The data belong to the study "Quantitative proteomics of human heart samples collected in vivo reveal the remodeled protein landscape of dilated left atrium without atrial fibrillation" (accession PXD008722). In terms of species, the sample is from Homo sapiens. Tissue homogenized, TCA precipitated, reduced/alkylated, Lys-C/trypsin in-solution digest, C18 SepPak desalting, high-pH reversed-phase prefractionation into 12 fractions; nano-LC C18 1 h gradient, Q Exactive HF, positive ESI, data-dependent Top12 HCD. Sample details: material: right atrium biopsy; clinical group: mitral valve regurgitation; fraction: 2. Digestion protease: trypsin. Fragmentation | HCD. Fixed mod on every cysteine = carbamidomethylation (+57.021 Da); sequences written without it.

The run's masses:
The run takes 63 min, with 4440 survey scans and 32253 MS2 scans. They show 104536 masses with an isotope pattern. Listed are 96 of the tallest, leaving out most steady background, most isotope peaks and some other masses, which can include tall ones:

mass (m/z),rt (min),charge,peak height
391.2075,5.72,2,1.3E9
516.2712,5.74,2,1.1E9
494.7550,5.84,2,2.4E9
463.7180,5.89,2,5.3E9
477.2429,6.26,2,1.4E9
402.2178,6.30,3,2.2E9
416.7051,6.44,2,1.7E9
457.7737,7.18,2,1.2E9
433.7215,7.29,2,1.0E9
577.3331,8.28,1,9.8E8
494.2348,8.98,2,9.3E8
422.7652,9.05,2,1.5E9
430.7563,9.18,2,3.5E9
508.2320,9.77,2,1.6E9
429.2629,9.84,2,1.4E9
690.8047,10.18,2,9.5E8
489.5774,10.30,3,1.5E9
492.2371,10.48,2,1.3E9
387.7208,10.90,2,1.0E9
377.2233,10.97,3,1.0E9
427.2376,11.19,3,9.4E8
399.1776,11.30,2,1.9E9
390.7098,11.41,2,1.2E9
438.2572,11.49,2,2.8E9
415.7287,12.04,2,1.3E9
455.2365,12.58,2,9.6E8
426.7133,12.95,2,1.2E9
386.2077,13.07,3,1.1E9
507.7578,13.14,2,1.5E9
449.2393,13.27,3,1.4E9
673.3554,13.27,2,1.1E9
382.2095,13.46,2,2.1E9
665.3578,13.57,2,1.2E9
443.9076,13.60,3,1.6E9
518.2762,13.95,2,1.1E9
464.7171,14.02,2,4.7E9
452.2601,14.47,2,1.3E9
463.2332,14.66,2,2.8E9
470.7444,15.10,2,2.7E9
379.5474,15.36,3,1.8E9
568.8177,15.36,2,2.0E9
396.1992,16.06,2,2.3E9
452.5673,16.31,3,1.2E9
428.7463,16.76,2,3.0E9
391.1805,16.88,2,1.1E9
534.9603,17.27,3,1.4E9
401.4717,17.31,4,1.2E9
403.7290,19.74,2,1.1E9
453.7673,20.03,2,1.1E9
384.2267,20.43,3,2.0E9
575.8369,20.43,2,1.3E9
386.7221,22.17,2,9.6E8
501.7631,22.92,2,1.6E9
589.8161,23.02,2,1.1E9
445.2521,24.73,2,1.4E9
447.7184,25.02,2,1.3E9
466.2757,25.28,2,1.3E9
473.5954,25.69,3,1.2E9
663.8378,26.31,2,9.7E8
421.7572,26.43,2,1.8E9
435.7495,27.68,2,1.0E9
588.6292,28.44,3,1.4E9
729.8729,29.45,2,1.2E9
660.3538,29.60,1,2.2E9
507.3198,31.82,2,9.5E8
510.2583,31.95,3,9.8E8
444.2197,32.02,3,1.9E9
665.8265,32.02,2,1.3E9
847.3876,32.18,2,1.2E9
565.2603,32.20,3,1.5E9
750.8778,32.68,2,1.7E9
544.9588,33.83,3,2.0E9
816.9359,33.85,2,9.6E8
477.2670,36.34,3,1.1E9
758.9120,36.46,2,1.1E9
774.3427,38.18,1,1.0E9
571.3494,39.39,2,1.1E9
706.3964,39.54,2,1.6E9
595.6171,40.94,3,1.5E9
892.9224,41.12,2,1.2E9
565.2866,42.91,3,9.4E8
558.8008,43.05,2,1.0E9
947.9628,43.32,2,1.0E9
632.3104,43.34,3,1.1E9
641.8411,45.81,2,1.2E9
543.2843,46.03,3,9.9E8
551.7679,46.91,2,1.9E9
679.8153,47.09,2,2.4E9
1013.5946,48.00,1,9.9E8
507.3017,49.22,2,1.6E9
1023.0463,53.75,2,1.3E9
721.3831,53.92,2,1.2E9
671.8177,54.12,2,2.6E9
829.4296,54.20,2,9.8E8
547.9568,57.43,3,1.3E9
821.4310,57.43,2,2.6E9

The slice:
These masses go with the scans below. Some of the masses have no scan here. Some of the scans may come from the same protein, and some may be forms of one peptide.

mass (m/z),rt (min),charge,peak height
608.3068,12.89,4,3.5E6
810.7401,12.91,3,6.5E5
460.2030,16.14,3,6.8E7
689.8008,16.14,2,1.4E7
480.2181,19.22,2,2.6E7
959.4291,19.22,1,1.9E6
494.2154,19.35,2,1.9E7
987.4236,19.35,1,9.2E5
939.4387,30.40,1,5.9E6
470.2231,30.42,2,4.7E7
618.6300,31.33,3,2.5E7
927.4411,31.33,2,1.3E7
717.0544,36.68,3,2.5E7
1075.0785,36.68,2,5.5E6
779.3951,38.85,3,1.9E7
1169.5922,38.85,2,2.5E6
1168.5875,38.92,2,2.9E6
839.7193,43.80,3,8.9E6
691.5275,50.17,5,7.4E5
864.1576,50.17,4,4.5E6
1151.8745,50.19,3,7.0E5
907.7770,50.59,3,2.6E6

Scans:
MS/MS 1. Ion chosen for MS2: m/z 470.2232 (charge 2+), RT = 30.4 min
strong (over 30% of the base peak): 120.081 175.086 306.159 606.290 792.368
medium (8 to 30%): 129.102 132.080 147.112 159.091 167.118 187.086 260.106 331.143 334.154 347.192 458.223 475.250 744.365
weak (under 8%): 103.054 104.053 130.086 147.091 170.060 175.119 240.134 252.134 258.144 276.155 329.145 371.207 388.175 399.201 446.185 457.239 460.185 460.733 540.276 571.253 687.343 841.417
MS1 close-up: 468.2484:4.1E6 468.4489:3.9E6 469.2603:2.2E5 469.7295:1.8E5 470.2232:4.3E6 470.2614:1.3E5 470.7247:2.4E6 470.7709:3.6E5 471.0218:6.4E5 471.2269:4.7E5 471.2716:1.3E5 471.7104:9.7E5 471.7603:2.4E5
Peak annotations: 147.112 y1, 276.155 y2, 347.192 y3, 475.250 y4, 606.290 y5, 792.368 y6, 334.154 b2, 129.102 y1-18, 130.086 y1-17, 258.144 y2-18, 457.239 y4-18, 458.223 y4-17, 388.175 y6-17(2+), 306.159 a2, 260.106 int MQ, 329.145 int QAE, 331.143 int MQA, 446.185 int WMQ, 460.185 int MQAE, 104.053 imm. M, 120.081 imm. F, 159.091 imm. W
Candidates:
#1 FWMQAEK [0.99]
Source protein: Myomesin-1 (MYOM1, P52179)

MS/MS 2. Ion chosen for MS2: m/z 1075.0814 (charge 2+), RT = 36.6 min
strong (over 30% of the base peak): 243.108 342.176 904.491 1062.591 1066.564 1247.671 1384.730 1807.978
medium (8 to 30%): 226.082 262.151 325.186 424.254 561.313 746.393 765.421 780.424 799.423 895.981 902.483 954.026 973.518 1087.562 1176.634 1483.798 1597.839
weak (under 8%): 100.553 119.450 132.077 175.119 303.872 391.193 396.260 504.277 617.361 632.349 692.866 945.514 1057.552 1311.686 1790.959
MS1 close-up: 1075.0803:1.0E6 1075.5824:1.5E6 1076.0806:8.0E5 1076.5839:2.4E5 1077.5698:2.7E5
Peak annotations: 175.119 y1, 262.151 y2, 391.193 y3, 504.277 y4, 617.361 y5, 780.424 y6, 1062.591 y9, 1176.634 y10, 1247.671 y11, 1384.730 y12, 692.866 y12(2+), 1483.798 y13, 1597.839 y14, 799.423 y14(2+), 1807.978 y16, 904.491 y16(2+), 954.026 y17(2+), 243.108 b2, 342.176 b3, 765.421 b7, 902.483 b8, 973.518 b9, 1087.562 b10, 1790.959 y16-17, 895.981 y16-17(2+), 945.514 y17-17(2+), 226.082 b2-17, 1066.564 precursor-17(2+), 325.186 int QVP, 424.254 int VPIN, 561.313 int PINVH, 632.349 int PINVHA
Candidates:
#1 NQVPINVHANPGKYIIESR [0.99]
Source protein: Myomesin-1 (MYOM1, P52179)

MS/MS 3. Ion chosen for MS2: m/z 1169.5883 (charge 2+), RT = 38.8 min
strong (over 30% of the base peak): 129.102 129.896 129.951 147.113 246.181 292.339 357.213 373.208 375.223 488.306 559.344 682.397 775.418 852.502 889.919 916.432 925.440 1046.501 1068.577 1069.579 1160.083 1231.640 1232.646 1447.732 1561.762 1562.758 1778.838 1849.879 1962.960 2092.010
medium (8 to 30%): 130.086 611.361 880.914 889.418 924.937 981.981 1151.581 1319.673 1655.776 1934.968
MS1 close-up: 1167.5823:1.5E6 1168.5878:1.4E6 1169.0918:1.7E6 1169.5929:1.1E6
Peak annotations: 147.113 y1, 246.181 y2, 375.223 y3, 488.306 y4, 559.344 y5, 775.418 y7, 1655.776 y15, 611.361 b6, 682.397 b7, 852.502 b9, 1068.577 b11, 1231.640 b12, 1447.732 b14, 1562.758 b15, 1778.838 b17, 889.919 b17(2+), 1849.879 b18, 925.440 b18(2+), 1962.960 b19, 981.981 b19(2+), 2092.010 b20, 1046.501 b20(2+), 129.102 y1-18, 130.086 y1-17, 357.213 y3-18, 880.914 b17-18(2+), 916.432 b18-18(2+), 1160.083 precursor-18(2+), 1069.579 b11 isotope, 1232.646 b12 isotope
Candidates:
#1 VRAVNAAGLSEYSQ[Deamidated]DSEAIEVK selected as M+1 [0.75]
#2 VRAVNAAGLSEYSQDSEAIEVK selected as M+2 [0.15]
Source protein: Myomesin-1 (MYOM1, P52179)

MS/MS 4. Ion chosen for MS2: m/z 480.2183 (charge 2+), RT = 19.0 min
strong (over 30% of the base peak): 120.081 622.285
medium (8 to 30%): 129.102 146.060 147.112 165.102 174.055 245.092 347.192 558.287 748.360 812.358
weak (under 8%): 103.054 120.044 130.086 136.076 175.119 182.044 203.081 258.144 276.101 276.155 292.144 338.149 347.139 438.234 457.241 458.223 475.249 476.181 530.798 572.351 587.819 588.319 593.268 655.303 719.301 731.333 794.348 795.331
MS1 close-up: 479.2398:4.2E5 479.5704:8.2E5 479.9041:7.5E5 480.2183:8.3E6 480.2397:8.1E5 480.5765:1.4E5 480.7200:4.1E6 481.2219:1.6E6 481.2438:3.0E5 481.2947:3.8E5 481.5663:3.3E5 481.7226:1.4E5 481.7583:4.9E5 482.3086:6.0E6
Relative to scan 1, this peptide measures about 19.99 Da heavier. The peaks in common include that scan's y1, y2, y3 and y4. Shifted by that mass: scan 1's y6 to 812.358.
Peak annotations: 147.112 y1, 276.155 y2, 347.192 y3, 475.249 y4, 622.285 y5, 812.358 y6, 338.149 b2, 129.102 y1-18, 130.086 y1-17, 258.144 y2-18, 457.241 y4-18, 458.223 y4-17, 558.287 y5-64, 748.360 y6-64, 794.348 y6-18, 795.331 y6-17, 276.101 int M[Oxidation]Q, 347.139 int M[Oxidation]QA, 476.181 int M[Oxidation]QAE, 120.081 imm. F
Candidates:
#1 FW[Trp->Kynurenin]M[Oxidation]QAEK [0.90]
Source protein: Myomesin-1 (MYOM1, P52179)

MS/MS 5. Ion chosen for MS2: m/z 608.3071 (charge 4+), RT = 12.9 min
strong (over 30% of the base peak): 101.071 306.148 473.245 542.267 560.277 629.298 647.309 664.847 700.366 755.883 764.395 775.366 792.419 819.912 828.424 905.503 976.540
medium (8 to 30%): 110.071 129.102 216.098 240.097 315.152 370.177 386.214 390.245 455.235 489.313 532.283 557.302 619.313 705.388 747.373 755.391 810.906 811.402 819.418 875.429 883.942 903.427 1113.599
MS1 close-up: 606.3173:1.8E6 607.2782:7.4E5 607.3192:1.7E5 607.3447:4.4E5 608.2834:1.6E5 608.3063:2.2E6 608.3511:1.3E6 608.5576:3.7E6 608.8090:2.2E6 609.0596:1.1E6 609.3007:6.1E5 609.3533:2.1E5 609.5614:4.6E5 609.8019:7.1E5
Peak annotations: 390.245 y3, 489.313 y4, 705.388 y6, 792.419 y7, 905.503 y8, 976.540 y9, 1113.599 y10, 557.302 y10(2+), 664.847 y12(2+), 700.366 y13(2+), 764.395 y14(2+), 828.424 y15(2+), 386.214 b4, 473.245 b5, 560.277 b6, 647.309 b7, 775.366 b8, 903.427 b9, 129.102 y1-18, 755.391 y14-18(2+), 755.883 y14-17(2+), 819.418 y15-18(2+), 883.942 y16-17(2+), 455.235 b5-18, 542.267 b6-18, 629.298 b7-18, 315.152 b7-18(2+), 532.283 a6, 619.313 a7, 747.373 a8, 875.429 a9, 216.098 int SQ, 101.071 imm. Q, 110.071 imm. H
Candidates:
#1 RASASSSQQQASQHALSSEVSRK [0.99]
Source protein: Myomesin-1 (MYOM1, P52179)

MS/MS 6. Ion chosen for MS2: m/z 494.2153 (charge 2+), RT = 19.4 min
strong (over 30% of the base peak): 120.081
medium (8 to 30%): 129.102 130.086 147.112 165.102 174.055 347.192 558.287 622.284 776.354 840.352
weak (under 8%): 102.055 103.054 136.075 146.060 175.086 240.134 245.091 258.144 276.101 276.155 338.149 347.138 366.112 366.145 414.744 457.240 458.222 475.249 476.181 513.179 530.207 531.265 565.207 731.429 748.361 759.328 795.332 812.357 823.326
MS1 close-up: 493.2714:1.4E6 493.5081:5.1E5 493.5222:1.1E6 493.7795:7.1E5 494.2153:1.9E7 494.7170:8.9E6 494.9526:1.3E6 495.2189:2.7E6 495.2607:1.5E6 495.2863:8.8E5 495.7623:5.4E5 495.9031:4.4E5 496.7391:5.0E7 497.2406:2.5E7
Compared with scan 4, this peptide measures about 27.99 Da heavier. Shared peaks include that scan's y1, y2, y3, y4 and y5. Shifted by that mass: scan 4's b2 to 366.145, y6 to 840.352.
Peak annotations: 147.112 y1, 276.155 y2, 347.192 y3, 475.249 y4, 622.284 y5, 840.352 y6, 366.145 b2, 513.179 b3, 129.102 y1-18, 130.086 y1-17, 258.144 y2-18, 457.240 y4-18, 458.222 y4-17, 558.287 y5-64, 776.354 y6-64, 823.326 y6-17, 338.149 a2, 276.101 int M[Oxidation]Q, 347.138 int M[Oxidation]QA, 366.112 int W[Dioxidation]M[Oxidation], 476.181 int M[Oxidation]QAE, 565.207 int W[Dioxidation]M[Oxidation]QA, 102.055 imm. E, 120.081 imm. F
Candidates:
#1 FW[Dioxidation]M[Oxidation]QAEK [0.90]
Source protein: Myomesin-1 (MYOM1, P52179)

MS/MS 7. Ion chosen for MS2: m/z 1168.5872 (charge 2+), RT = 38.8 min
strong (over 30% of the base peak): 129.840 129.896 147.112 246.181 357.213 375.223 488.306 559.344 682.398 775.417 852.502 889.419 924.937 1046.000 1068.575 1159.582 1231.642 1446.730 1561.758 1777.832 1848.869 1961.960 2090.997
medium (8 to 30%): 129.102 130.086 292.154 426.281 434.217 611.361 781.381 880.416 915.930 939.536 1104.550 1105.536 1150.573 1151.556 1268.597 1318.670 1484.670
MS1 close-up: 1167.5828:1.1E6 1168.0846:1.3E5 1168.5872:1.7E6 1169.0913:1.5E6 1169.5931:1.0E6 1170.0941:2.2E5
Peak annotations: 147.112 y1, 246.181 y2, 375.223 y3, 488.306 y4, 559.344 y5, 775.417 y7, 1105.536 y10, 1268.597 y11, 1484.670 y13, 426.281 b4, 611.361 b6, 682.398 b7, 852.502 b9, 939.536 b10, 1068.575 b11, 1231.642 b12, 1318.670 b13, 1446.730 b14, 1561.758 b15, 781.381 b15(2+), 1777.832 b17, 889.419 b17(2+), 1848.869 b18, 924.937 b18(2+), 1961.960 b19, 2090.997 b20, 1046.000 b20(2+), 129.102 y1-18, 130.086 y1-17, 357.213 y3-18, 880.416 b17-18(2+), 915.930 b18-18(2+), 1159.582 precursor-18(2+)
Candidates:
#1 VRAVNAAGLSEYSQDSEAIEVK [0.99]
Source protein: Myomesin-1 (MYOM1, P52179)

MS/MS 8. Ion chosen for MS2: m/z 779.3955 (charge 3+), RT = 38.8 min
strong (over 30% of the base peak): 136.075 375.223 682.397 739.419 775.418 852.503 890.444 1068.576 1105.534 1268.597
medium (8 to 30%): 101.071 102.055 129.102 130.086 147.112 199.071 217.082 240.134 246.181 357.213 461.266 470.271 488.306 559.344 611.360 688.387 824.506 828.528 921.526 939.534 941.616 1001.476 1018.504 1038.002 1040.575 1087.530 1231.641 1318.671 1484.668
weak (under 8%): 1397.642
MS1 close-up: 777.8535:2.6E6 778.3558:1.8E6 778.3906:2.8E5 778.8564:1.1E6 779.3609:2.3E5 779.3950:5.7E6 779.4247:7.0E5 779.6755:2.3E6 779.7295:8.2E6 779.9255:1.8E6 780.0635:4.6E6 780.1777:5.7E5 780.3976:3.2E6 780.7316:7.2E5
Same neutral mass as scan 7, at another charge and at about the same time. The peaks in common include scan 7's y2, y3, y4, y5, y7, y10, y11 and y13.
Peak annotations: 147.112 y1, 246.181 y2, 375.223 y3, 488.306 y4, 559.344 y5, 688.387 y6, 775.418 y7, 890.444 y8, 1018.504 y9, 1105.534 y10, 1268.597 y11, 1397.642 y12, 1484.668 y13, 611.360 b6, 682.397 b7, 739.419 b8, 852.503 b9, 939.534 b10, 470.271 b10(2+), 1068.576 b11, 1231.641 b12, 1318.671 b13, 129.102 y1-18, 130.086 y1-17, 357.213 y3-18, 1001.476 y9-17, 1087.530 y10-18, 921.526 b10-18, 461.266 b10-18(2+), 824.506 a9, 199.071 int SE-18, 217.082 int SE, 101.071 imm. Q, 102.055 imm. E, 136.075 imm. Y
Candidates:
#1 VRAVNAAGLSEYSQDSEAIEVK [0.99]
Source protein: Myomesin-1 (MYOM1, P52179)

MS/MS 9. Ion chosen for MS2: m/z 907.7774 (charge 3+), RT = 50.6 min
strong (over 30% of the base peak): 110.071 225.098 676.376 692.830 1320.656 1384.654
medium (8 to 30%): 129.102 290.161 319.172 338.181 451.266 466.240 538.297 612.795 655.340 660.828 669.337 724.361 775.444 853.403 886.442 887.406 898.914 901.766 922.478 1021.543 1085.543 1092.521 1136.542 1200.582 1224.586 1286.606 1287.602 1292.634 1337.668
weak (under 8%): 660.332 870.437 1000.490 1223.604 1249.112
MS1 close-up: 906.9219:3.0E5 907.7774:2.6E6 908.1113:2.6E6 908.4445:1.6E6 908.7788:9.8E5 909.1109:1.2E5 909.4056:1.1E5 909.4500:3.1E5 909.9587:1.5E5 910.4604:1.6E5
Peak annotations: 319.172 y3, 466.240 y4, 676.376 y6, 775.444 y7, 922.478 y8, 1085.543 y9, 1287.602 y11, 1384.654 y12, 692.830 y12(2+), 1092.521 y19(2+), 1249.112 y22(2+), 1292.634 y23(2+), 225.098 b2, 338.181 b3, 451.266 b4, 538.297 b5, 724.361 b7, 853.403 b8, 1224.586 b11, 612.795 b11(2+), 1337.668 b12, 669.337 b12(2+), 1021.543 y9-64, 1223.604 y11-64, 1320.656 y12-64, 660.332 b12-18(2+), 660.828 b12-17(2+), 886.442 precursor-64(3+), 901.766 precursor-18(3+), 110.071 imm. H
Candidates:
#1 HSLLSGEEKENLPSDYM[Oxidation]VPIFSGR [0.99]
Source protein: Myomesin-1 (MYOM1, P52179)

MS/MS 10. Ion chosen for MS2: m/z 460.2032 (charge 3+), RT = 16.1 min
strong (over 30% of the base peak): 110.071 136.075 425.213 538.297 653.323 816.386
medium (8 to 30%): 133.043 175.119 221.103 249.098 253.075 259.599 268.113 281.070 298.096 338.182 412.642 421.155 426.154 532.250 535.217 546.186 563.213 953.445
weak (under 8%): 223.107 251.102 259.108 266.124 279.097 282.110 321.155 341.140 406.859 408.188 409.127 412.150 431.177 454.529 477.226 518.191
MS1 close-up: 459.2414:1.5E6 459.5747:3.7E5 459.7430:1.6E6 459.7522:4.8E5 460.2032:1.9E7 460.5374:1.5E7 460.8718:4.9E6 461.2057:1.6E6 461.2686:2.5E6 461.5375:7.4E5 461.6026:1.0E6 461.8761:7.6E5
Peak annotations: 175.119 y1, 338.182 y2, 425.213 y3, 538.297 y4, 653.323 y5, 816.386 y6, 953.445 y7, 477.226 y7(2+), 406.859 y9(3+), 298.096 b2, 426.154 b3, 563.213 b4, 282.110 b4(2+), 421.155 b6(2+), 321.155 y2-17, 408.188 y3-17, 532.250 y8-18(2+), 409.127 b3-17, 546.186 b4-17, 412.150 b6-18(2+), 412.642 b6-17(2+), 133.043 a1, 535.217 a4, 454.529 precursor-17(3+), 223.107 int SY-28, 251.102 int SY, 266.124 int HQ, 279.097 int YD, 110.071 imm. H, 136.075 imm. Y
Candidates:
#1 CHQHYDLSYR [0.99]
Source protein: Myomesin-1 (MYOM1, P52179)

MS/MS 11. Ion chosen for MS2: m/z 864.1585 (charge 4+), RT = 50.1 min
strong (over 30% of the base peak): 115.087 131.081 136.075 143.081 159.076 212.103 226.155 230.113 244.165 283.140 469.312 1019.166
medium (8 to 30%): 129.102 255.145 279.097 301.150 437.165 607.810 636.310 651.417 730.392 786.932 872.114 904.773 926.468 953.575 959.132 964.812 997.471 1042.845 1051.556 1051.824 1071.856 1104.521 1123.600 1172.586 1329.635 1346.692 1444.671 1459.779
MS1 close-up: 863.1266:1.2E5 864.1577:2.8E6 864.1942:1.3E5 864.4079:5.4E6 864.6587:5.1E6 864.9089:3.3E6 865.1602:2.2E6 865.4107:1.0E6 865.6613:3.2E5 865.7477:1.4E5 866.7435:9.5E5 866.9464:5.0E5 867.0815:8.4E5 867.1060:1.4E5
Peak annotations: 244.165 y2, 469.312 y4, 636.310 y5, 1051.556 y9, 607.810 y10(2+), 1329.635 y11, 1444.671 y12, 1172.586 y21(2+), 904.773 y25(3+), 959.132 y26(3+), 997.471 y27(3+), 1051.824 y28(3+), 1104.521 y30(3+), 143.081 b2, 230.113 b3, 301.150 b4, 129.102 y1-18, 226.155 y2-18, 651.417 y6-98, 953.575 y9-98, 1346.692 y12-98, 1459.779 y13-98, 730.392 y13-98(2+), 786.932 y14-98(2+), 1123.600 y21-98(2+), 212.103 b3-18, 283.140 b4-18, 115.087 a2, 131.081 int AS-28, 159.076 int AS, 279.097 int YD, 437.165 int SAYD, 136.075 imm. Y
Candidates:
#1 AASAYDYGSSHGLTDSSLLLDDYSSKLS[Phospho]PKPK [0.98]
Source protein: Myomesin-1 (MYOM1, P52179)

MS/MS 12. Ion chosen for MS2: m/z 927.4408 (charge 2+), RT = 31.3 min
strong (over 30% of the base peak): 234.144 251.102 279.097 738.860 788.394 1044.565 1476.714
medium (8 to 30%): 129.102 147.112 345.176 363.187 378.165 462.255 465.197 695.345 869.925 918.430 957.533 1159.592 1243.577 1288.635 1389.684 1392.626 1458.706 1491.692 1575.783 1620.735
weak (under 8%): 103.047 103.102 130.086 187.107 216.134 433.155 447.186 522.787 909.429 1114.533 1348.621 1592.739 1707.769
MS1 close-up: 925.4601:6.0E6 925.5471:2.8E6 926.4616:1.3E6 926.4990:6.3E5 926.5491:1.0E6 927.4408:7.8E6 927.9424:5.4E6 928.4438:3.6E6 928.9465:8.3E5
Peak annotations: 147.112 y1, 234.144 y2, 363.187 y3, 462.255 y4, 957.533 y8, 1044.565 y9, 522.787 y9(2+), 1159.592 y10, 1288.635 y11, 1389.684 y12, 695.345 y12(2+), 1476.714 y13, 738.860 y13(2+), 1575.783 y14, 788.394 y14(2+), 869.925 y15(2+), 279.097 b2, 378.165 b3, 465.197 b4, 1392.626 b12, 1491.692 b13, 1620.735 b14, 1707.769 b15, 129.102 y1-18, 130.086 y1-17, 216.134 y2-18, 345.176 y3-18, 1458.706 y13-18, 447.186 b4-18, 251.102 a2, 1592.739 a14, 918.430 precursor-18(2+), 187.107 int VS, 433.155 int STED
Candidates:
#1 DYVSTEDSPRLEVESK [0.99]
Source protein: Myomesin-1 (MYOM1, P52179)

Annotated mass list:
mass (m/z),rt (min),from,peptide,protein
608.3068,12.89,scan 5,RASASSSQQQASQHALSSEVSRK,MYOM1
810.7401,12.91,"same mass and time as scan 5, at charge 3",RASASSSQQQASQHALSSEVSRK,MYOM1
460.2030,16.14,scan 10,CHQHYDLSYR,MYOM1
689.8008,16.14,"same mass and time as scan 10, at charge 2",CHQHYDLSYR,MYOM1
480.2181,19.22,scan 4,FW[Trp->Kynurenin]M[Oxidation]QAEK,MYOM1
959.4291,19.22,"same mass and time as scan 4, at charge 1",FW[Trp->Kynurenin]M[Oxidation]QAEK,MYOM1
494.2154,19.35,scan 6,FW[Dioxidation]M[Oxidation]QAEK,MYOM1
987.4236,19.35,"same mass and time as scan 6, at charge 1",FW[Dioxidation]M[Oxidation]QAEK,MYOM1
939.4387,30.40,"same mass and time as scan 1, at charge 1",FWMQAEK,MYOM1
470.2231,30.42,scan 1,FWMQAEK,MYOM1
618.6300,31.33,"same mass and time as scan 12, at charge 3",DYVSTEDSPRLEVESK,MYOM1
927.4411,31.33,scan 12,DYVSTEDSPRLEVESK,MYOM1
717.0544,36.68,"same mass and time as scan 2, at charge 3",NQVPINVHANPGKYIIESR,MYOM1
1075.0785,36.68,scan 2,NQVPINVHANPGKYIIESR,MYOM1
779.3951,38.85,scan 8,VRAVNAAGLSEYSQDSEAIEVK,MYOM1
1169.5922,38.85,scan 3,VRAVNAAGLSEYSQ[Deamidated]DSEAIEVK selected as M+1 (uncertain),MYOM1
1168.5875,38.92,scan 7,VRAVNAAGLSEYSQDSEAIEVK,MYOM1
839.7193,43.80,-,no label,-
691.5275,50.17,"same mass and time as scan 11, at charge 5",AASAYDYGSSHGLTDSSLLLDDYSSKLS[Phospho]PKPK,MYOM1
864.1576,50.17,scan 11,AASAYDYGSSHGLTDSSLLLDDYSSKLS[Phospho]PKPK,MYOM1
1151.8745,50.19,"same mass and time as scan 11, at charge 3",AASAYDYGSSHGLTDSSLLLDDYSSKLS[Phospho]PKPK,MYOM1
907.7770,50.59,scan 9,HSLLSGEEKENLPSDYM[Oxidation]VPIFSGR,MYOM1

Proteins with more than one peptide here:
- Scans 1, 2, 3, 4, 5, 6, 7, 8, 9, 10, 11 and 12: 8 peptides of Myomesin-1 (MYOM1, P52179). These scans cover residues 9-18, 63-117, 121-144, 313-331, 811-832, 1174-1189 and 1262-1268 of its 1685 residues.